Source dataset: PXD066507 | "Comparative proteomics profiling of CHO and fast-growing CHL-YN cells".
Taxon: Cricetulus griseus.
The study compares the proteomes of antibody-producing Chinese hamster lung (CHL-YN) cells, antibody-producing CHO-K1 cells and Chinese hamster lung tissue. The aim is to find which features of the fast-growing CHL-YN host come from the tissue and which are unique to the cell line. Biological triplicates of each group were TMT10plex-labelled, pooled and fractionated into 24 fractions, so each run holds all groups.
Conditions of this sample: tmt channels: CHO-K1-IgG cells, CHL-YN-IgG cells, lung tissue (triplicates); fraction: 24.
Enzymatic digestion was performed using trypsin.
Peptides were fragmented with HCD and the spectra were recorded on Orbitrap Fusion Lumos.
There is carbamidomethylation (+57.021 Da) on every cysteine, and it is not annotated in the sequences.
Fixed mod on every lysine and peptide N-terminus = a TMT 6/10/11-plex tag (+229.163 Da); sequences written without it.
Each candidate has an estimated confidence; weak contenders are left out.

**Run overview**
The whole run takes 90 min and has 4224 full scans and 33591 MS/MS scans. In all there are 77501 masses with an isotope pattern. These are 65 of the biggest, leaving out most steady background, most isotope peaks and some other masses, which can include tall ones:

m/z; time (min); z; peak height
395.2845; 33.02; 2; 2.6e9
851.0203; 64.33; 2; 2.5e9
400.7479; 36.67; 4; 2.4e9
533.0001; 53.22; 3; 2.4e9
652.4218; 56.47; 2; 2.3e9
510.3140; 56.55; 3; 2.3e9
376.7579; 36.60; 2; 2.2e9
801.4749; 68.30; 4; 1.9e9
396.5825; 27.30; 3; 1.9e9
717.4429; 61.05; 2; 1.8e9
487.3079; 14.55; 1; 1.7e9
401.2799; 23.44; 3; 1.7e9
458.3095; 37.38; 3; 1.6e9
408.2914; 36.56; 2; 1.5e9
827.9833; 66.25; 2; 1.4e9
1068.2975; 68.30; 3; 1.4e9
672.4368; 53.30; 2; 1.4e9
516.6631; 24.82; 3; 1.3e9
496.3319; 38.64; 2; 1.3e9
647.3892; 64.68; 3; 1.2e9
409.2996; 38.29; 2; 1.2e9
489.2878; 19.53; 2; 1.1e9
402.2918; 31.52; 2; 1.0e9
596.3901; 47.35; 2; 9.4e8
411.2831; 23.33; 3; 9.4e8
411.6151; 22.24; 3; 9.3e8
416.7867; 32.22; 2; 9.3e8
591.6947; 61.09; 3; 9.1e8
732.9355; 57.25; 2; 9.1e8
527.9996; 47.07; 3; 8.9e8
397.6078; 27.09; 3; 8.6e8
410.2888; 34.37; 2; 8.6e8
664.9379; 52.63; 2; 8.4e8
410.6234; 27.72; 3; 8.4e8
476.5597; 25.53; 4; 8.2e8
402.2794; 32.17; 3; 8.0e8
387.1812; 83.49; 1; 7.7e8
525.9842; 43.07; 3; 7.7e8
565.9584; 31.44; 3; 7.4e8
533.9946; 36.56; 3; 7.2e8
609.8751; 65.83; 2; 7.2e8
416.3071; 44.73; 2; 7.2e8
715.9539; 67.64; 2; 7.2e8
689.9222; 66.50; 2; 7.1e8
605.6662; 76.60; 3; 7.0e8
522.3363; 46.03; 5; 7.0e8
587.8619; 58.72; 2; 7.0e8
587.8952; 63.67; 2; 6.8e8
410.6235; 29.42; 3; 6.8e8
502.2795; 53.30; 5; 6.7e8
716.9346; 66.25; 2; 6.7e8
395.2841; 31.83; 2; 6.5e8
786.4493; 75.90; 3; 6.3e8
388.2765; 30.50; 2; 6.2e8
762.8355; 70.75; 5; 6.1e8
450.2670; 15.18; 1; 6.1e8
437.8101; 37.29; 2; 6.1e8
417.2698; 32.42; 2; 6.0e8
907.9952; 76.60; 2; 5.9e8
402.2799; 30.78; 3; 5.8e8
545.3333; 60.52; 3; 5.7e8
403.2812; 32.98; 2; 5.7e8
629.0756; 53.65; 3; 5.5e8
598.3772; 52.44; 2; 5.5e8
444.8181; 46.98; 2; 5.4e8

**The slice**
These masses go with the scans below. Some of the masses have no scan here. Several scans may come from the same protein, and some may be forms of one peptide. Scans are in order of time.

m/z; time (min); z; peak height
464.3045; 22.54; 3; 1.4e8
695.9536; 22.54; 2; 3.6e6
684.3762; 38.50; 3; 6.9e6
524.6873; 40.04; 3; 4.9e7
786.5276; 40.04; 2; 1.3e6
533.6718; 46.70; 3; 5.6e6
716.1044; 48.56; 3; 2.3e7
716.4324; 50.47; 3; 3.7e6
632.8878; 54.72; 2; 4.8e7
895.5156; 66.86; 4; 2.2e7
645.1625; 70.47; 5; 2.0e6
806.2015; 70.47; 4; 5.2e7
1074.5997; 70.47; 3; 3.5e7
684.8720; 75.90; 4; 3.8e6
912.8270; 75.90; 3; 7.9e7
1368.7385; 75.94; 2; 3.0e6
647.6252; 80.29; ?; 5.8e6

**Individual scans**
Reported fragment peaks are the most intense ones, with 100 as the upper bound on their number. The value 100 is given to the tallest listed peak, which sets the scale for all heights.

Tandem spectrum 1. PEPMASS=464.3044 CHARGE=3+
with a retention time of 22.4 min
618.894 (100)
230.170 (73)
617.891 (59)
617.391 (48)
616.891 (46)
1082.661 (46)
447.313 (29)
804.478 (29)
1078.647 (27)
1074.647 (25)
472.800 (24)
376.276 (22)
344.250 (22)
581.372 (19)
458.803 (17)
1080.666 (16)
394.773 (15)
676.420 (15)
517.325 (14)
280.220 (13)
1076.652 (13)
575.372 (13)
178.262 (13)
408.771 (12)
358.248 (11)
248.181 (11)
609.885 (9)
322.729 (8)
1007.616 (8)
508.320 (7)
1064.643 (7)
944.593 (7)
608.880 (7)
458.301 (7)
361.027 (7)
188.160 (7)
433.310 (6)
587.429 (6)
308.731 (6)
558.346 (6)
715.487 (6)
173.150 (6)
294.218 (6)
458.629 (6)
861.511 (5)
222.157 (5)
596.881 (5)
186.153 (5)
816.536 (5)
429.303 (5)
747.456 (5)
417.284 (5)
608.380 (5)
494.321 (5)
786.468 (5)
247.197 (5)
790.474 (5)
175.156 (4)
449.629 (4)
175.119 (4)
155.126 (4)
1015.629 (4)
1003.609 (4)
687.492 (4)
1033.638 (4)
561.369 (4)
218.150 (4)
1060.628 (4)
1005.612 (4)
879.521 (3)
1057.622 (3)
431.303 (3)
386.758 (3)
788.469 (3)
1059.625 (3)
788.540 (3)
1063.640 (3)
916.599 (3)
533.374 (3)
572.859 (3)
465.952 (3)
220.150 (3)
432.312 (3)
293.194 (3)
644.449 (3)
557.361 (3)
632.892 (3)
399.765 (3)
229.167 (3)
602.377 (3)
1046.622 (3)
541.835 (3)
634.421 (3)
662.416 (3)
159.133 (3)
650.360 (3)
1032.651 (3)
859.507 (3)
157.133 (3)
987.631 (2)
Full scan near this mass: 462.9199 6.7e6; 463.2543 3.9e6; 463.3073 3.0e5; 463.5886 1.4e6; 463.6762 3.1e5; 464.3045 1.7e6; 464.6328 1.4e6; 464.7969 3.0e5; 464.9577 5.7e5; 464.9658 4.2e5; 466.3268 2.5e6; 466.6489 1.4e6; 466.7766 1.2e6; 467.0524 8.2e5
Leading candidate: KGATQAK (0.99)
From: Nucleolin (Ncl, A0A8C2QPD9)
What each peak is: whole tag (230.170); b1(2+) (294.218); b2(2+) (322.729); b3(2+) (358.248); y1 (376.276); b4-H2O(2+) (399.765); b4(2+) (408.771); y2-H2O (429.303); y2 (447.313); p-H2O(3+) (458.301); p-NH3(3+) (458.629); b5(2+) (472.800); b6(2+) (508.320); y3-H2O (557.361); y3-NH3 (558.346); y3 (575.372); b1 (587.429); b2 (644.449); y4 (676.420); a3 (687.492); b3 (715.487); y5 (747.456); y6-H2O (786.468); a4 (788.540); y6 (804.478); b4 (816.536); a5 (916.599); b5 (944.593); a6 (987.631); b6 (1015.629)

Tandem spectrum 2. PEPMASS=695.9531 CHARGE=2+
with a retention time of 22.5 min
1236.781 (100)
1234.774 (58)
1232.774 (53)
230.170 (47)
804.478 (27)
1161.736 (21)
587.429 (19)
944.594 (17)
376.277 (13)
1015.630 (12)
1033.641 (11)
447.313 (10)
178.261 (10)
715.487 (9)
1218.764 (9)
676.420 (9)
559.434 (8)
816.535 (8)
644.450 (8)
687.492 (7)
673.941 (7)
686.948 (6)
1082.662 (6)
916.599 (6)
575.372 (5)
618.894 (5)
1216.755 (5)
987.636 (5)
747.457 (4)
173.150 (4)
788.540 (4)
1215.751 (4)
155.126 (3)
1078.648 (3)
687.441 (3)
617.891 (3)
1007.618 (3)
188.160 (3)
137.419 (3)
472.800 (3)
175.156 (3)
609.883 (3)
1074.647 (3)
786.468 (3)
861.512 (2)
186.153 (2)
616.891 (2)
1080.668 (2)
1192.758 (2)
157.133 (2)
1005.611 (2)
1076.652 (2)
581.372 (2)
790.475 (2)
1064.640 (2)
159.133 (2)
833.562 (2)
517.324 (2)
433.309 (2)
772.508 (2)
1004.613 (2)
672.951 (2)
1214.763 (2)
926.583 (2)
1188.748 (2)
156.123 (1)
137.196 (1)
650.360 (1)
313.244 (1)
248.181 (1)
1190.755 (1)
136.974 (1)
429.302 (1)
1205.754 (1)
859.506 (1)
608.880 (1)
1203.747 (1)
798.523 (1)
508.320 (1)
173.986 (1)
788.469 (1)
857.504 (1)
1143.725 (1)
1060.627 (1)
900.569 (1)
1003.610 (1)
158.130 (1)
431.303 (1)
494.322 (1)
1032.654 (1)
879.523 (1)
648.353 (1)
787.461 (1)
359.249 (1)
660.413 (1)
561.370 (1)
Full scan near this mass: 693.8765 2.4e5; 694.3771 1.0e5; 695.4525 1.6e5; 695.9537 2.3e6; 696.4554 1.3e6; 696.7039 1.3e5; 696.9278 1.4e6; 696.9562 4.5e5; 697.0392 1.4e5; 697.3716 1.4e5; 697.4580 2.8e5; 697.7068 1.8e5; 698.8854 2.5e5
The same neutral mass as scan 1, at another charge and at about the same time. Shared peaks include that scan's b6, b6(2+), y1, y2, y3, y4, y5 and y6.
Leading candidate: KGATQAK (0.99)
From: Nucleolin (Ncl, A0A8C2QPD9)
What each peak is: whole tag (230.170); y1-NH3 (359.249); y1 (376.277); y2-H2O (429.302); y2 (447.313); b5(2+) (472.800); b6(2+) (508.320); a1 (559.434); y3 (575.372); b1 (587.429); b2 (644.450); y4 (676.420); p-H2O(2+) (686.948); p-NH3(2+) (687.441); a3 (687.492); b3 (715.487); y5 (747.457); y6-H2O (786.468); a4 (788.540); b4-H2O (798.523); y6 (804.478); b4 (816.535); a5 (916.599); b5-H2O (926.583); b5 (944.594); a6 (987.636); b6 (1015.630)

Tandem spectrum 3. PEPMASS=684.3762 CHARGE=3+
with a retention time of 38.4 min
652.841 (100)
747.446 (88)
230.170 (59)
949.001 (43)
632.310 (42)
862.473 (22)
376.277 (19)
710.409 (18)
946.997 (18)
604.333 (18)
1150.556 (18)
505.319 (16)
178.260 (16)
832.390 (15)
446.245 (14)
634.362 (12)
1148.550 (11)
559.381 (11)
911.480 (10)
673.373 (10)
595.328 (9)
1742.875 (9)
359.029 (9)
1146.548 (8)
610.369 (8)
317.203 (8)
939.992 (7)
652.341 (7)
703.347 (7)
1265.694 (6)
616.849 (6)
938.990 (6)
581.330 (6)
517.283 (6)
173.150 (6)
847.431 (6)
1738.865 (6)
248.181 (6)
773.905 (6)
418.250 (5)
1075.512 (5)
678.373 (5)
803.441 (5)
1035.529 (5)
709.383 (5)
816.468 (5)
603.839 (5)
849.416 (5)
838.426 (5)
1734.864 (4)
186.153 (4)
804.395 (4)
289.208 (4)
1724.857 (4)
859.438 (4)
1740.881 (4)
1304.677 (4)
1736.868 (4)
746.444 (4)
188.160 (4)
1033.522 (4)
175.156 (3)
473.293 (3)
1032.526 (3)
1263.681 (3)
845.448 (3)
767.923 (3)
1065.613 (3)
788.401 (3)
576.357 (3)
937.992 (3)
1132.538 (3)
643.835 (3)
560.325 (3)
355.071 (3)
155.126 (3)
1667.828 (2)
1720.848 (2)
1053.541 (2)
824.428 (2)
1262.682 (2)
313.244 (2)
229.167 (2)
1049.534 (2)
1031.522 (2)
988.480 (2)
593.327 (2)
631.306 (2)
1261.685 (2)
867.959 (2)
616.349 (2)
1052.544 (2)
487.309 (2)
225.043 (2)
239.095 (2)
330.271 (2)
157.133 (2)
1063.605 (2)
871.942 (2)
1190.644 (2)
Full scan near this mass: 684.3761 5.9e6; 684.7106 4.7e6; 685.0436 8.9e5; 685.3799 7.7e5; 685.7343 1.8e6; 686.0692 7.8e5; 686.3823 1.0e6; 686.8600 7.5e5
Leading candidate: SEADAEKN(deam)LEEK (0.99)
From: Nucleolin (Ncl, A0A8C2QPD9)
What each peak is: whole tag (230.170); a1 (289.208); b1 (317.203); y1 (376.277); a2 (418.250); b2 (446.245); int(KN(deam)) (473.293); y2-H2O (487.309); y2 (505.319); b3 (517.283); b7(2+) (595.328); y6(2+) (610.369); y3-H2O (616.349); b4 (632.310); y3 (634.362); b8-H2O(2+) (643.835); b8(2+) (652.841); int(DAEK) (673.373); p-H2O(3+) (678.373); b5 (703.347); b9(2+) (709.383); y8(2+) (710.409); y4 (747.446); y9(2+) (767.923); b10(2+) (773.905); y10(2+) (803.441); a6 (804.395); b6 (832.390); b11(2+) (838.426); y5-NH3 (845.448); y5 (862.473); y11(2+) (867.959); b8 (1304.677)

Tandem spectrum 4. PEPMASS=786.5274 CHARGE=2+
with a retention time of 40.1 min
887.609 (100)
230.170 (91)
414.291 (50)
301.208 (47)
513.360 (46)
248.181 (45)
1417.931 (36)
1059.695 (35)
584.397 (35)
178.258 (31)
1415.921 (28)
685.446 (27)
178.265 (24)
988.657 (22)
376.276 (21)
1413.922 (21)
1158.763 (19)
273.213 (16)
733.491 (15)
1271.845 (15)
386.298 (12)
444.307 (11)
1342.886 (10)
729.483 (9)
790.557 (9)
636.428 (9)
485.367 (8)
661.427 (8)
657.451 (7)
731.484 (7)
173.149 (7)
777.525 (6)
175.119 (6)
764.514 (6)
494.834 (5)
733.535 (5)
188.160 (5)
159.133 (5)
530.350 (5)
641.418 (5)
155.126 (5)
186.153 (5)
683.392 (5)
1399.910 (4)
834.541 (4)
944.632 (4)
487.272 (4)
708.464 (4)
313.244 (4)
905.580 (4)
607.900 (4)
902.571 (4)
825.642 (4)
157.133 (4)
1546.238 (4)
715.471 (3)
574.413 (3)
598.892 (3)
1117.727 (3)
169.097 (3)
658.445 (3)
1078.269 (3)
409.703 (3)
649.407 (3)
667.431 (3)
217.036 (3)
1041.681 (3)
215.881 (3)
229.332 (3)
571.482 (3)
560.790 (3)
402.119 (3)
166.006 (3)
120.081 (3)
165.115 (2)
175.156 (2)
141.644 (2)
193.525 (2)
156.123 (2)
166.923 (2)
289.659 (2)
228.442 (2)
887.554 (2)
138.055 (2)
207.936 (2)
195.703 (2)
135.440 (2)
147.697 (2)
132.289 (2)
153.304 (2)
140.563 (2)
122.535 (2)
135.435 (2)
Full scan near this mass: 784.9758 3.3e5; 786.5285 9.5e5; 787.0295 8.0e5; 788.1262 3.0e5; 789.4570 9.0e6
Leading candidate: ALVATPGKK (0.99)
From: Nucleolin (Ncl, A0A8C2QPD9)
What each peak is: whole tag (230.170); a1 (273.213); b1 (301.208); y1 (376.276); a2 (386.298); b2 (414.291); y4(2+) (444.307); a3 (485.367); y5(2+) (494.834); b3 (513.360); y6(2+) (530.350); b4 (584.397); b8(2+) (598.892); y8(2+) (636.428); a5 (657.451); b5-H2O (667.431); b5 (685.446); y2 (733.535); p-H2O(2+) (777.525); y3 (790.557); y4 (887.609); y5 (988.657); y6-H2O (1041.681); y6 (1059.695); y7 (1158.763); y8 (1271.845)

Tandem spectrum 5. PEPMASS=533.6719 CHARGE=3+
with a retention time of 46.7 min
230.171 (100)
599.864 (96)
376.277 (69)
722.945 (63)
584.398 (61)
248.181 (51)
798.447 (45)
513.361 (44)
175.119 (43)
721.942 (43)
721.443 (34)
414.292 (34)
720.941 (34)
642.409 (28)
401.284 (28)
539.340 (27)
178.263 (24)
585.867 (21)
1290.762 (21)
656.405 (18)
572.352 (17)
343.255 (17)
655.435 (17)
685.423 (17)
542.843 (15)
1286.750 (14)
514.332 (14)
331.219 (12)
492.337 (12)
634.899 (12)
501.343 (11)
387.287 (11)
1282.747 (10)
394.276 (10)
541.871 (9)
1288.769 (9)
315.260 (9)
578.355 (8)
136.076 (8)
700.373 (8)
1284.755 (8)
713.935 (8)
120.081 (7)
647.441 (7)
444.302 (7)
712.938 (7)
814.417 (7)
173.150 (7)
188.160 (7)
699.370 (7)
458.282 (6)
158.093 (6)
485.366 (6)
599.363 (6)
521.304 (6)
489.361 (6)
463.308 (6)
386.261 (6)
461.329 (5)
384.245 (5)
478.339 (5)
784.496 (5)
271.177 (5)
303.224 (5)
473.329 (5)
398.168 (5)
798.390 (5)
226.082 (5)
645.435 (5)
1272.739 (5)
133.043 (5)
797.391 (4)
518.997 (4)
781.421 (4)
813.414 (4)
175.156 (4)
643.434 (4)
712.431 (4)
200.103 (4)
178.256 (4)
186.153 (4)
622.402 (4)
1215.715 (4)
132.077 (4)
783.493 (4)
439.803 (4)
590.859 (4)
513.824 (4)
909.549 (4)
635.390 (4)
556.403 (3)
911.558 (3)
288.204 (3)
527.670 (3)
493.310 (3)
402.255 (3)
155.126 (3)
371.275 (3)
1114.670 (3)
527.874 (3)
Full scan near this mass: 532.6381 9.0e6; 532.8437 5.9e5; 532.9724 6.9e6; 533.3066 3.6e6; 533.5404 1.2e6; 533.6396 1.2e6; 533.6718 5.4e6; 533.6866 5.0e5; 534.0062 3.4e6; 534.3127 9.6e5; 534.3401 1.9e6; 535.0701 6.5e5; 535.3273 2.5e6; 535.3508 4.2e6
Leading candidate: TLKPEGNILR (0.99)
From: Ribosome biogenesis protein NOP53 (A0A8C2MJ92)
What each peak is: y1-NH3 (158.093); y1 (175.119); whole tag (230.171); y2-NH3 (271.177); y2 (288.204); a1 (303.224); b1 (331.219); int(PEGN) (398.168); y3 (401.284); b2 (444.302); b5(2+) (514.332); p-H2O(3+) (527.670); b6(2+) (542.843); y5 (572.352); y8(2+) (578.355); b7-H2O(2+) (590.859); b7(2+) (599.864); y9(2+) (634.899); b8(2+) (656.405); y7-NH3 (781.421); y7 (798.447)
Likely also present: IAVAAQNCYK, 3+, precursor 532.64. Ions: y1 (376.277); b2 (414.292); b3 (513.361); y2 (539.340); b4 (584.398); b5 (655.435); y3 (699.370); b6 (783.493); y4 (813.414)

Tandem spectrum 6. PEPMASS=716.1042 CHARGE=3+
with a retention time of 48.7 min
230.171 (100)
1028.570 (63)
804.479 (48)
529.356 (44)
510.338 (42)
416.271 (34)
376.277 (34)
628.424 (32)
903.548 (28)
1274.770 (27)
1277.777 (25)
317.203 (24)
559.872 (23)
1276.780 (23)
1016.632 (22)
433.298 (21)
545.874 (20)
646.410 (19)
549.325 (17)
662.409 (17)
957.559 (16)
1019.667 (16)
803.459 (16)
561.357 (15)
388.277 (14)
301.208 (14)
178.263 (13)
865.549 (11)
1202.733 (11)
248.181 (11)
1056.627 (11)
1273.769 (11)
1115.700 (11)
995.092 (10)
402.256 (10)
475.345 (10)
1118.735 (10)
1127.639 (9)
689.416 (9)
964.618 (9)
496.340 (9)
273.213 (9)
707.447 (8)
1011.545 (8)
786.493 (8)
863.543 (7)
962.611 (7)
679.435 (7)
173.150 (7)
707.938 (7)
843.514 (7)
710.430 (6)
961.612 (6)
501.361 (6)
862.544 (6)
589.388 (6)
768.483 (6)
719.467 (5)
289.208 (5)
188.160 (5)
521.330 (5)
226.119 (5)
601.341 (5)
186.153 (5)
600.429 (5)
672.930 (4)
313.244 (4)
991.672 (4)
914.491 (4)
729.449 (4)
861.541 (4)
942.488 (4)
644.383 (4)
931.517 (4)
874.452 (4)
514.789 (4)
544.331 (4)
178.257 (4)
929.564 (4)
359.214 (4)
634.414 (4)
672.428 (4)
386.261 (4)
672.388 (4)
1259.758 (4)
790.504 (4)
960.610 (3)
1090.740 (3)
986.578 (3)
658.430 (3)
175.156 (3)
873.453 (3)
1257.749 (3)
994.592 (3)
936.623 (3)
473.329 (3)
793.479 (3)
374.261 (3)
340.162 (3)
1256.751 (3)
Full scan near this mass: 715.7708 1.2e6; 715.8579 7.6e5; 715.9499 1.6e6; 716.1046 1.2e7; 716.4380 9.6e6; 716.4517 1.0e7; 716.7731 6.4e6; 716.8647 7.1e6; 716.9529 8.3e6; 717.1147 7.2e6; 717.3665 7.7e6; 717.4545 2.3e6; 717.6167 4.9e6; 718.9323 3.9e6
Leading candidate: ATFIKVPQNQQGK (0.99)
From: Nucleolin (Ncl, A0A8C2QPD9)
What each peak is: whole tag (230.171); a1 (273.213); b1 (301.208); int(PQN) (340.162); a2 (374.261); y1 (376.277); b2 (402.256); y2-NH3 (416.271); y2 (433.298); b5(2+) (510.338); y7(2+) (514.789); a3 (521.330); y3-NH3 (544.331); b3 (549.325); b6(2+) (559.872); y3 (561.357); a4 (634.414); b4 (662.409); y4-NH3 (672.388); b8(2+) (672.428); b8(2+)+i (672.930); y4 (689.416); p-NH3(3+) (710.430); int(TFIK) (719.467); b9(2+) (729.449); b10(2+) (793.479); y5 (803.459); y6-NH3 (914.491); y6 (931.517); a5 (991.672); y7-NH3 (1011.545); b5 (1019.667); y7 (1028.570); a6 (1090.740); b6 (1118.735); y8 (1127.639)
Likely also present: SVLVSAGNVK, 2+, precursor 716.45. Ions: y2 (475.345); b3 (529.356); y3 (589.388); b4 (628.424); y4 (646.410); b6 (786.493); y6 (804.479); b7 (843.514); y7 (903.548); b8 (957.559); y8 (1016.632); b9 (1056.627); y9 (1115.700)

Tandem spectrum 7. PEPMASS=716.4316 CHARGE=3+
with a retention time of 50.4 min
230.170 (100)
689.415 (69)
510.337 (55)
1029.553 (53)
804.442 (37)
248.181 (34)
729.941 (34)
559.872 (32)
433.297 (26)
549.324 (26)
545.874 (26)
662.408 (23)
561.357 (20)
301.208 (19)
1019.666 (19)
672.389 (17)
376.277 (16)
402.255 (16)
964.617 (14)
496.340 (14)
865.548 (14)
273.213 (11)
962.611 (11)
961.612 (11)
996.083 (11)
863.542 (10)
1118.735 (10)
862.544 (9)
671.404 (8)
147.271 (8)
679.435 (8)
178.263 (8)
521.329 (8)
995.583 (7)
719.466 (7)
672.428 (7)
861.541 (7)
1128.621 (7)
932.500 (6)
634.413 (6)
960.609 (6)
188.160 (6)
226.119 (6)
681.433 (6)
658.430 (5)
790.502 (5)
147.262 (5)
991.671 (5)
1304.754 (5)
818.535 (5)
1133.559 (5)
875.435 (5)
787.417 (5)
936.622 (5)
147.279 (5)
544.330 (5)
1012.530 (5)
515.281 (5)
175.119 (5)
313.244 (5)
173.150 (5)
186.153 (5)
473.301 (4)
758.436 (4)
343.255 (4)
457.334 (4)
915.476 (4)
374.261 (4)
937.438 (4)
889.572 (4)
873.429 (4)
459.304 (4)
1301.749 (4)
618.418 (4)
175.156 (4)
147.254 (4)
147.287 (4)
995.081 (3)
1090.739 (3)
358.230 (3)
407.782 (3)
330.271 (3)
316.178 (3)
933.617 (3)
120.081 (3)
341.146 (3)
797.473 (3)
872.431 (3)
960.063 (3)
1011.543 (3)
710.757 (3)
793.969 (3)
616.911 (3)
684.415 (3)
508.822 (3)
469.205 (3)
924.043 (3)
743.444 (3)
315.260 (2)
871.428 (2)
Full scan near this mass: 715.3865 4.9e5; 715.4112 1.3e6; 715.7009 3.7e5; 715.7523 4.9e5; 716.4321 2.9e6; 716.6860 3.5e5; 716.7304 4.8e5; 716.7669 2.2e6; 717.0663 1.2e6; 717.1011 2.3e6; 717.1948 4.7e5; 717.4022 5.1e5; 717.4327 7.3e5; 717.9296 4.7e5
Relative to scan 6, this peptide measures about 0.98 Da heavier. The peaks in common include scan 6's b5(2+), b6, b6(2+), b8(2+), y1, y2, y3 and y4. Shifted by that mass, divided by the ion's charge: scan 6's b9(2+) to 729.941, b10(2+) to 793.969, y5 to 804.442, y6 to 932.500, y7 to 1029.553.
Leading candidate: ATFIKVPQN(deam)QQGK (0.99)
From: Nucleolin (Ncl, A0A8C2QPD9)
What each peak is: imm. F (120.081); int(PQ) (226.119); whole tag (230.170); a1 (273.213); b1 (301.208); int(PQN(deam)) (341.146); a2 (374.261); y1 (376.277); b2 (402.255); y2 (433.297); int(KV) (457.334); int(PQN(deam)Q) (469.205); b5(2+) (510.337); y7(2+) (515.281); a3 (521.329); y3-NH3 (544.330); b3 (549.324); b6(2+) (559.872); y3 (561.357); int(FIK) (618.418); a4 (634.413); b4 (662.408); y4-H2O (671.404); y4-NH3 (672.389); b8(2+) (672.428); y4 (689.415); p-NH3(3+) (710.757); int(TFIK) (719.466); b9(2+) (729.941); y9(2+) (743.444); y5-NH3 (787.417); b10(2+) (793.969); y5 (804.442); y6-NH3 (915.476); y12(2+) (924.043); y6 (932.500); a5 (991.671); y7-NH3 (1012.530); b5 (1019.666); y7 (1029.553); a6 (1090.739); b6 (1118.735); y8 (1128.621)

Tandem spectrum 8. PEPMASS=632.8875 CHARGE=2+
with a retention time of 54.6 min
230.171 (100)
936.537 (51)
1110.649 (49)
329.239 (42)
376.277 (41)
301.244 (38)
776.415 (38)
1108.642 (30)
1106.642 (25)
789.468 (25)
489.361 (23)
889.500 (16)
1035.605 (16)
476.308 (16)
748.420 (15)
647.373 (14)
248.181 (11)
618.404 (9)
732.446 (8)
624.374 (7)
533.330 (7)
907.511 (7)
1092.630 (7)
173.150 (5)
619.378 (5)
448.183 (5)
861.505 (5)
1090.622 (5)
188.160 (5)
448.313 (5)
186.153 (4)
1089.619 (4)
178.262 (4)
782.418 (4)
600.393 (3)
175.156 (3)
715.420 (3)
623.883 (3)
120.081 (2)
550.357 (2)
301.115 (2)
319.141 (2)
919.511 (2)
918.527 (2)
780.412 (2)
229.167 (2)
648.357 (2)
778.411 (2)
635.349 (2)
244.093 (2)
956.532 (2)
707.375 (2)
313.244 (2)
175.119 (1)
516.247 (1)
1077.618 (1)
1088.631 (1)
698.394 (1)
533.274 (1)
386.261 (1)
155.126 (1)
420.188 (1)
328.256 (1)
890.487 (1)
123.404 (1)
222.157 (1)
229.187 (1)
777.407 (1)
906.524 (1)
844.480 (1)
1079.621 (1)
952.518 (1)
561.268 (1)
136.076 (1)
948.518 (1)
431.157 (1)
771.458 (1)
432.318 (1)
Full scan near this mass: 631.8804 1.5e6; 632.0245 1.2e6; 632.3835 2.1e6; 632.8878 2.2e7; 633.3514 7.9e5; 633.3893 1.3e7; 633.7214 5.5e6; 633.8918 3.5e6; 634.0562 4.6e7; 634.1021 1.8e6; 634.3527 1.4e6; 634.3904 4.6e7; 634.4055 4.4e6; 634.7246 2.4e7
Leading candidate: VFGNEIK (0.99)
From: Nucleolin (Ncl, A0A8C2QPD9)
What each peak is: imm. F (120.081); whole tag (230.171); int(NE) (244.093); int(GNE) (301.115); a1 (301.244); int(FGN) (319.141); b1 (329.239); y1 (376.277); int(FGNE) (448.183); a2 (448.313); b2 (476.308); y2 (489.361); b3 (533.330); y3-H2O (600.393); y3 (618.404); a4 (619.378); p-H2O(2+) (623.883); p-NH3(2+) (624.374); b4 (647.373); y4-NH3 (715.420); y4 (732.446); a5 (748.420); y5-H2O (771.458); b5 (776.415); y5 (789.468); a6 (861.505); b6 (889.500); y6-H2O (918.527); y6-NH3 (919.511); y6 (936.537)

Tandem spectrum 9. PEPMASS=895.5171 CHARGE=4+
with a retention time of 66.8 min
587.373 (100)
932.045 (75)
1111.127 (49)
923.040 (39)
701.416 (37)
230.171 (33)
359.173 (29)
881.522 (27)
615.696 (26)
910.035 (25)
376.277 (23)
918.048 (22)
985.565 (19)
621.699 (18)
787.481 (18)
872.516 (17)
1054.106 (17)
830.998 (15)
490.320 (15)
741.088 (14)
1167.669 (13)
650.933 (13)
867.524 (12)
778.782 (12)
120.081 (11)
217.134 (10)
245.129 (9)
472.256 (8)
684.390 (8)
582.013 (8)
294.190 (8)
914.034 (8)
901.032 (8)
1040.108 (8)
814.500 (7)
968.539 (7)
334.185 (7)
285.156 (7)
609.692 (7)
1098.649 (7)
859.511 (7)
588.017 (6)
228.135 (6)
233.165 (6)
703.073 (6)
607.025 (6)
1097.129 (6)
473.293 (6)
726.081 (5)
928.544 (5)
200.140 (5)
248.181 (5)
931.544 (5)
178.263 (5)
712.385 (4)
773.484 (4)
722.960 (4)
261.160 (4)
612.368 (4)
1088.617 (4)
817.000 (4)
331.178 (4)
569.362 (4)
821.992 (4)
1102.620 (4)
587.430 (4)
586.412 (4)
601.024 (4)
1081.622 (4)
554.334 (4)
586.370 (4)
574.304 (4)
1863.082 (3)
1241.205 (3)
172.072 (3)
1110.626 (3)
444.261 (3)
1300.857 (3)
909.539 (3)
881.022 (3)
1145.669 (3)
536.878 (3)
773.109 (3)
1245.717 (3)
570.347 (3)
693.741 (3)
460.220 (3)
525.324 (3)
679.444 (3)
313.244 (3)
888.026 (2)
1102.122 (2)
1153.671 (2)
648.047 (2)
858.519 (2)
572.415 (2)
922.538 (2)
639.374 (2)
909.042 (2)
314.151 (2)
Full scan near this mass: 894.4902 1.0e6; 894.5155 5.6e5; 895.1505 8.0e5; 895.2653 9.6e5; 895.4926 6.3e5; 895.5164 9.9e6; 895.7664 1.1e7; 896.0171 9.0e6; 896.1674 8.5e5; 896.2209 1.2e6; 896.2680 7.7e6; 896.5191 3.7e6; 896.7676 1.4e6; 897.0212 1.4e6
Leading candidate: KQKVEGSESTTPFNLFIGNLNPNK (0.99)
From: Nucleolin (Ncl, A0A8C2QPD9)
What each peak is: imm. F (120.081); int(GN) (172.072); int(NL-CO) (200.140); int(PF-CO) (217.134); int(NL) (228.135); whole tag (230.171); int(LF-CO) (233.165); int(PF) (245.129); int(LF) (261.160); int(IGN) (285.156); y3(2+) (294.190); int(PFN) (359.173); y1 (376.277); int(TPFN) (460.220); int(PFNL) (472.256); y2-NH3 (473.293); y2 (490.320); b8(3+) (525.324); b3(2+) (536.878); b9(3+) (554.334); y3-H2O (569.362); y3-NH3 (570.347); b4(2+) (586.412); y3 (587.373); b1 (587.430); b10(3+) (588.017); b11(3+) (621.699); b5(2+) (650.933); b6(2+) (679.444); y4-NH3 (684.390); y4 (701.416); b13(3+) (703.073); b7(2+) (722.960); b14(3+) (741.088); b15(3+) (778.782); b8(2+) (787.481); y5 (814.500); b9-H2O(2+) (821.992); b9(2+) (830.998); b10-H2O(2+) (872.516); b10(2+) (881.522); b11-H2O(2+) (923.040); y6 (928.544); b11(2+) (932.045); y7-NH3 (968.539); y7 (985.565); b13(2+) (1054.106); y8-NH3 (1081.622); y8 (1098.649); b14-H2O(2+) (1102.122); b14-NH3(2+) (1102.620); b14(2+) (1111.127); b15(2+) (1167.669); b16(2+) (1241.205); y9 (1245.717); b5 (1300.857); b11 (1863.082)

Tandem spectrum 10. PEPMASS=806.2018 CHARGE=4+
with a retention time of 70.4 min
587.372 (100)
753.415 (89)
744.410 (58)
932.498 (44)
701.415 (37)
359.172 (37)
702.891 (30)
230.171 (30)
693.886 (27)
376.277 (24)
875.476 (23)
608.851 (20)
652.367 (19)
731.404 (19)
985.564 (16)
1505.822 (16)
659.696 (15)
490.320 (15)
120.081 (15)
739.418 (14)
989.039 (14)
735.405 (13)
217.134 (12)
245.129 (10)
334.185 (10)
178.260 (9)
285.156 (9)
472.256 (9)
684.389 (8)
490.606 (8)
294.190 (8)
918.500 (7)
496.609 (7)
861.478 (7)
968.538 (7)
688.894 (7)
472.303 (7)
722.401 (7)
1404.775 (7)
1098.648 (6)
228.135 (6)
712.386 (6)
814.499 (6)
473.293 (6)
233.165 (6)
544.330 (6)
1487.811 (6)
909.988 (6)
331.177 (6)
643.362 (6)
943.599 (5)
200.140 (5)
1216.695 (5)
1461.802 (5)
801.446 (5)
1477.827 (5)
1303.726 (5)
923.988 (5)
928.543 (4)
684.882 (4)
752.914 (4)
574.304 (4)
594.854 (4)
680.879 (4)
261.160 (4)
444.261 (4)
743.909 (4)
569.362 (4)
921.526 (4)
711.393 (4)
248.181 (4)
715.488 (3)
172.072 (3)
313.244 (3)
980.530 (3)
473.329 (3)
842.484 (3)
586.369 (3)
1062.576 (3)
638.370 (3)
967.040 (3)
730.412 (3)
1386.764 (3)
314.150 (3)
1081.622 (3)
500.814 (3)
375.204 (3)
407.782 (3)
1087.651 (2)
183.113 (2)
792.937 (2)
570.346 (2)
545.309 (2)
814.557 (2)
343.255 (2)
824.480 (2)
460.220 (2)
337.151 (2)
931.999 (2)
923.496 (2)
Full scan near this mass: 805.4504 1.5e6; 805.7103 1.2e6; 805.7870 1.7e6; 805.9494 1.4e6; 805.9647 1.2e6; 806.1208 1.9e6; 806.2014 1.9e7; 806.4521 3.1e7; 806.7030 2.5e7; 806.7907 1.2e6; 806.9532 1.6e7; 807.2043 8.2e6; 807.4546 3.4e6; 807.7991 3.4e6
Against scan 9, the neutral mass is about 357.26 Da lighter. Recurring here: that scan's y2, y3, y3(2+), y4, y5, y6, y7 and y8. Moved by the same mass, divided by the ion's charge: that scan's b4(2+) to 407.782 (b3(2+) here), b5 to 943.599 (b4 here), b5(2+) to 472.303 (b4(2+) here), b6(2+) to 500.814 (b5(2+) here), b7(2+) to 544.330 (b6(2+) here).
Leading candidate: QKVEGSESTTPFNLFIGNLNPNK (0.99)
From: Nucleolin (Ncl, A0A8C2QPD9)
What each peak is: imm. F (120.081); int(GN) (172.072); int(NL-CO) (200.140); int(PF-CO) (217.134); int(NL) (228.135); whole tag (230.171); int(LF-CO) (233.165); int(PF) (245.129); int(LF) (261.160); int(IGN) (285.156); y3(2+) (294.190); int(PFN) (359.172); int(FNL) (375.204); y1 (376.277); b3(2+) (407.782); int(TPFN) (460.220); int(PFNL) (472.256); b4(2+) (472.303); y2-NH3 (473.293); y2 (490.320); b5(2+) (500.814); b6(2+) (544.330); y3-H2O (569.362); y3-NH3 (570.346); y3 (587.372); b7(2+) (608.851); b8-H2O(2+) (643.362); b8(2+) (652.367); y4-NH3 (684.389); b9-H2O(2+) (693.886); y4 (701.415); b9(2+) (702.891); b2 (715.488); b10-H2O(2+) (744.410); b10(2+) (753.415); b11-H2O(2+) (792.937); y5 (814.499); b3 (814.557); b12(2+) (875.476); b13-H2O(2+) (923.496); b13-NH3(2+) (923.988); y6 (928.543); b13(2+) (932.498); b4 (943.599); y7-NH3 (968.538); b14-NH3(2+) (980.530); y7 (985.564); b14(2+) (989.039); b15(2+) (1062.576); y8-NH3 (1081.622); b6 (1087.651); y8 (1098.648); b7 (1216.695); b8 (1303.726); b9-H2O (1386.764); b9 (1404.775); a10 (1477.827); b10-H2O (1487.811); b10 (1505.822)

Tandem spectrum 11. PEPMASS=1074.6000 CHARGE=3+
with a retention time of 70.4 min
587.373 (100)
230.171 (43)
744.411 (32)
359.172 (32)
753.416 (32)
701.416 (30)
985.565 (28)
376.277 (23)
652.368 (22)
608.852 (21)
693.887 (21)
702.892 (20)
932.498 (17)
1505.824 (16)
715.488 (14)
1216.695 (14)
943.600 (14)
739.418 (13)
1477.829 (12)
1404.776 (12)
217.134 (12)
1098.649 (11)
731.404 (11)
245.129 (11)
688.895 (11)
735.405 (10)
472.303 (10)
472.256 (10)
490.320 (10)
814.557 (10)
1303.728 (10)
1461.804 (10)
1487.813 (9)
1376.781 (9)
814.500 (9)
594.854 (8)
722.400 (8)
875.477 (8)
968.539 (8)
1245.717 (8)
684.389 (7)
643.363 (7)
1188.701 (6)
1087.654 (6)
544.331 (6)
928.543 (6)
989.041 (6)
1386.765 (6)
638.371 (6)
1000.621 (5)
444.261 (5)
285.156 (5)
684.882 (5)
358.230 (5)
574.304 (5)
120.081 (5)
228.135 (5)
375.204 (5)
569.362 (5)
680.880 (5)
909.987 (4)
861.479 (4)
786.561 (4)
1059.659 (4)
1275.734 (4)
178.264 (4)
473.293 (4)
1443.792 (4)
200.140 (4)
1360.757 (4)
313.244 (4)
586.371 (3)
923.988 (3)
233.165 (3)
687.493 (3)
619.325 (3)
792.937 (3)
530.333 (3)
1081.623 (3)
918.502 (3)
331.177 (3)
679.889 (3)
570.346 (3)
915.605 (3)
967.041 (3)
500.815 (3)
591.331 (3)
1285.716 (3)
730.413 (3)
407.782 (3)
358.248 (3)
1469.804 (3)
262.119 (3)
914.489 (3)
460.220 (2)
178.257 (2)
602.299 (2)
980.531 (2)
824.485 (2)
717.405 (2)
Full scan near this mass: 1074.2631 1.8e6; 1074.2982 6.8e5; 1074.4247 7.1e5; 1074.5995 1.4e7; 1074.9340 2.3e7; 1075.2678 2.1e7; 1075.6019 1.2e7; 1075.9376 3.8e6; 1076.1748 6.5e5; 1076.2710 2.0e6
Same neutral mass as scan 10, at another charge and at about the same time. Recurring here: that scan's y1, y2, y3, y4, y5, y6, y7 and y8.
Leading candidate: QKVEGSESTTPFNLFIGNLNPNK (0.99)
From: Nucleolin (Ncl, A0A8C2QPD9)
What each peak is: imm. F (120.081); int(NL-CO) (200.140); int(PF-CO) (217.134); int(NL) (228.135); whole tag (230.171); int(PF) (245.129); int(FN) (262.119); int(IGN) (285.156); b1 (358.230); b2(2+) (358.248); int(PFN) (359.172); int(FNL) (375.204); y1 (376.277); b3(2+) (407.782); int(TPFN) (460.220); int(PFNL) (472.256); b4(2+) (472.303); y2-NH3 (473.293); y2 (490.320); b5(2+) (500.815); b6(2+) (544.331); y3-H2O (569.362); y3-NH3 (570.346); y3 (587.373); b7(2+) (608.852); int(PFNLF) (619.325); b8-H2O(2+) (643.363); b8(2+) (652.368); y4-NH3 (684.389); a2 (687.493); b9-H2O(2+) (693.887); y4 (701.416); b9(2+) (702.892); b2 (715.488); b10-H2O(2+) (744.411); b10(2+) (753.416); a3 (786.561); b11-H2O(2+) (792.937); y5 (814.500); b3 (814.557); b12(2+) (875.477); a4 (915.605); b13-NH3(2+) (923.988); y6 (928.543); b13(2+) (932.498); b4 (943.600); y7-NH3 (968.539); b14-NH3(2+) (980.531); y7 (985.565); b14(2+) (989.041); b5 (1000.621); a6 (1059.659); y8-NH3 (1081.623); b6 (1087.654); y8 (1098.649); a7 (1188.701); b7 (1216.695); y9 (1245.717); a8 (1275.734); b8-H2O (1285.716); b8 (1303.728); a9 (1376.781); b9-H2O (1386.765); b9 (1404.776); a10 (1477.829); b10-H2O (1487.813); b10 (1505.824)

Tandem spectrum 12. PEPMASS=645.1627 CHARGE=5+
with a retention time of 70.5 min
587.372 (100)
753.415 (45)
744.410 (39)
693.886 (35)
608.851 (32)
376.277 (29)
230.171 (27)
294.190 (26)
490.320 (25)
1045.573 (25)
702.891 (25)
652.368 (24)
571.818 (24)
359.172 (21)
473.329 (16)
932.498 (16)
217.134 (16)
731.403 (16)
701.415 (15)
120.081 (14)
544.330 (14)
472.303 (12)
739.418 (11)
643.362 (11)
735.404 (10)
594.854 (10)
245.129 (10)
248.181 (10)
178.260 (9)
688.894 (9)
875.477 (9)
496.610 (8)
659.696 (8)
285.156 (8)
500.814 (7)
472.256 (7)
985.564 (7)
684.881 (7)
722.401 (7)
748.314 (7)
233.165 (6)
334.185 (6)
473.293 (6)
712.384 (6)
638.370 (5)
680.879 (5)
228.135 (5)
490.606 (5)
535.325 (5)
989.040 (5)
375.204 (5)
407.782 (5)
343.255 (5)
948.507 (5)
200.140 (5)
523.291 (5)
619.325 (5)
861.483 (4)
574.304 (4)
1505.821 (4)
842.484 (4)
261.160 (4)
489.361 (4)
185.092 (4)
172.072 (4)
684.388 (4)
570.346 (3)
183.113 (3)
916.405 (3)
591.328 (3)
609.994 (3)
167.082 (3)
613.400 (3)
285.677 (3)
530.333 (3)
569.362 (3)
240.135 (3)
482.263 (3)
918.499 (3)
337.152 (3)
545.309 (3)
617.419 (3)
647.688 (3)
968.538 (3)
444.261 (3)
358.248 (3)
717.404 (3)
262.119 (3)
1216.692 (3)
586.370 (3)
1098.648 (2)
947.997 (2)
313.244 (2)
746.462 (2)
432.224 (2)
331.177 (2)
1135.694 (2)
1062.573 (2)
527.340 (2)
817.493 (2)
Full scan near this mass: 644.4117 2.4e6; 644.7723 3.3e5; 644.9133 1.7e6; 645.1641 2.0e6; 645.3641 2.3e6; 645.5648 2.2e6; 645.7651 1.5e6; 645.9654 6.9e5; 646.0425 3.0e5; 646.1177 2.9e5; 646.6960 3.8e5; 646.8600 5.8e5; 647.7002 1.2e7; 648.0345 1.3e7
Same neutral mass as scan 10, at another charge and at about the same time. Shared peaks include that scan's b15(2+), y1, y2, y3, y3(2+), y4, y7 and y8.
Leading candidate: QKVEGSESTTPFNLFIGNLNPNK (0.99)
From: Nucleolin (Ncl, A0A8C2QPD9)
What each peak is: imm. F (120.081); int(GN) (172.072); int(NL-CO) (200.140); int(PF-CO) (217.134); int(NL) (228.135); whole tag (230.171); int(LF-CO) (233.165); int(PF) (245.129); int(LF) (261.160); int(FN) (262.119); int(IGN) (285.156); y3-NH3(2+) (285.677); y3(2+) (294.190); b2(2+) (358.248); int(PFN) (359.172); int(FNL) (375.204); y1 (376.277); b3(2+) (407.782); int(FIGN) (432.224); int(PFNL) (472.256); b4(2+) (472.303); y2-NH3 (473.293); y2 (490.320); b5(2+) (500.814); b6-H2O(2+) (535.325); b6(2+) (544.330); y3-H2O (569.362); y3-NH3 (570.346); y3 (587.372); b7(2+) (608.851); int(PFNLF) (619.325); b8-H2O(2+) (643.362); b8(2+) (652.368); y4-NH3 (684.388); b9-H2O(2+) (693.886); y4 (701.415); b9(2+) (702.891); b10-H2O(2+) (744.410); b10(2+) (753.415); b12(2+) (875.477); b13(2+) (932.498); y7-NH3 (968.538); y7 (985.564); b14(2+) (989.040); b15(2+) (1062.573); y8 (1098.648); b7 (1216.692); b10 (1505.821)

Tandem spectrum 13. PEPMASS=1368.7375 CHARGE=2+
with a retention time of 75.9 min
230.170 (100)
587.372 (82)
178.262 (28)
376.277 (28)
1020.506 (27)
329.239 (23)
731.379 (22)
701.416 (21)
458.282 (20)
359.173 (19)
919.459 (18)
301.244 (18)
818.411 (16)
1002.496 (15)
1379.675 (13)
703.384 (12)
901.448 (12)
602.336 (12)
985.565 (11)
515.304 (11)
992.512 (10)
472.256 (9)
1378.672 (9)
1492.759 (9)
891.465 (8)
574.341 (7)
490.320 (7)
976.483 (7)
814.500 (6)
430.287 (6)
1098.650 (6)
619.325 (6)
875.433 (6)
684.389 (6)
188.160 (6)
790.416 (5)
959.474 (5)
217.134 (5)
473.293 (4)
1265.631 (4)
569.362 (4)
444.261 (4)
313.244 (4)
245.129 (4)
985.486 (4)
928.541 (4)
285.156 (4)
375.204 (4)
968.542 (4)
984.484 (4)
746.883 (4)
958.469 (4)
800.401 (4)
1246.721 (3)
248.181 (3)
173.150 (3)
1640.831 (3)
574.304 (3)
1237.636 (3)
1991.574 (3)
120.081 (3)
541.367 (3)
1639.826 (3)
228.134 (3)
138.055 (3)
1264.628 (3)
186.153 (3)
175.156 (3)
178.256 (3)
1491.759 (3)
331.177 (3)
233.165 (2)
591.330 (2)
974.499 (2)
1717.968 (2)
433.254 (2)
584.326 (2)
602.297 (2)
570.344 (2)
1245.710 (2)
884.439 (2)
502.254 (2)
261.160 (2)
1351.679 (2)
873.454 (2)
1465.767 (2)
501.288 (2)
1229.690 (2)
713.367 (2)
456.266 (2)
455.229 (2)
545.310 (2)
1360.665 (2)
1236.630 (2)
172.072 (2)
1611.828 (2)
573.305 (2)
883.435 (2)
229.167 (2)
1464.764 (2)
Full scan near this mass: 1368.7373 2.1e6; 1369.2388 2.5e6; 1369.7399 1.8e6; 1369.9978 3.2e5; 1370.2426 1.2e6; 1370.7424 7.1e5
Against scan 12, this peptide measures about 485.32 Da lighter. The peaks in common include that scan's y1, y2, y3, y4, y7 and y8. Moved by the same mass: that scan's b7 to 731.379 (b5 here), b10 to 1020.506 (b8 here).
Leading candidate: VEGSESTTPFNLFIGNLNPNK (0.99)
From: Nucleolin (Ncl, A0A8C2QPD9)
What each peak is: imm. F (120.081); int(GN) (172.072); int(PF-CO) (217.134); int(NL) (228.134); whole tag (230.170); int(LF-CO) (233.165); int(PF) (245.129); int(LF) (261.160); int(IGN) (285.156); a1 (301.244); b1 (329.239); int(PFN) (359.173); int(FNL) (375.204); y1 (376.277); a2 (430.287); b2 (458.282); int(PFNL) (472.256); y2-NH3 (473.293); y2 (490.320); b3 (515.304); y3-H2O (569.362); y3-NH3 (570.344); a4 (574.341); b4-H2O (584.326); y3 (587.372); b4 (602.336); int(PFNLF) (619.325); y4-NH3 (684.389); y4 (701.416); a5 (703.384); b5-H2O (713.367); b5 (731.379); a6 (790.416); b6-H2O (800.401); y5 (814.500); b6 (818.411); a7 (891.465); b7-H2O (901.448); b7 (919.459); y6 (928.541); y7-NH3 (968.542); y7 (985.565); a8 (992.512); b8-H2O (1002.496); b8 (1020.506); y8 (1098.650); a10 (1236.630); y9 (1245.710); b10 (1264.628); b10+i (1265.631); b11-H2O (1360.665); b11 (1378.672); b11+i (1379.675); b12 (1491.759)

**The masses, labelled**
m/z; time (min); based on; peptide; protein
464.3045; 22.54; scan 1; KGATQAK; Ncl
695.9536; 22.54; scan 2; KGATQAK; Ncl
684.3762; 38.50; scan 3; SEADAEKN(deam)LEEK; Ncl
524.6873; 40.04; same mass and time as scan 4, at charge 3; ALVATPGKK; Ncl
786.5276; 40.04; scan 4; ALVATPGKK; Ncl
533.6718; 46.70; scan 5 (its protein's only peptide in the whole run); TLKPEGNILR; Ribosome biogenesis protein NOP53 (A0A8C2MJ92) (rests on one peptide)
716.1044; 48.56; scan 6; ATFIKVPQNQQGK; Ncl
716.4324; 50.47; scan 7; ATFIKVPQN(deam)QQGK; Ncl
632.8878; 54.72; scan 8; VFGNEIK; Ncl
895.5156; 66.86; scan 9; KQKVEGSESTTPFNLFIGNLNPNK; Ncl
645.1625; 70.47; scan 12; QKVEGSESTTPFNLFIGNLNPNK; Ncl
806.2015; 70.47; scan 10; QKVEGSESTTPFNLFIGNLNPNK; Ncl
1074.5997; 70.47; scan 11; QKVEGSESTTPFNLFIGNLNPNK; Ncl
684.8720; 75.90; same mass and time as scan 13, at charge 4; VEGSESTTPFNLFIGNLNPNK; Ncl
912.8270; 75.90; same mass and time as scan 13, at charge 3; VEGSESTTPFNLFIGNLNPNK; Ncl
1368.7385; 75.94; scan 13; VEGSESTTPFNLFIGNLNPNK; Ncl
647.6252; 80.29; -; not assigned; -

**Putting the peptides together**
- Scans 1, 2, 3, 4, 6, 7, 8, 9, 10, 11, 12 and 13: 8 peptides of Nucleolin (Ncl, A0A8C2QPD9). These scans cover residues 110-125, 297-320, 373-379, 440-451 and 510-522 of its 715 residues.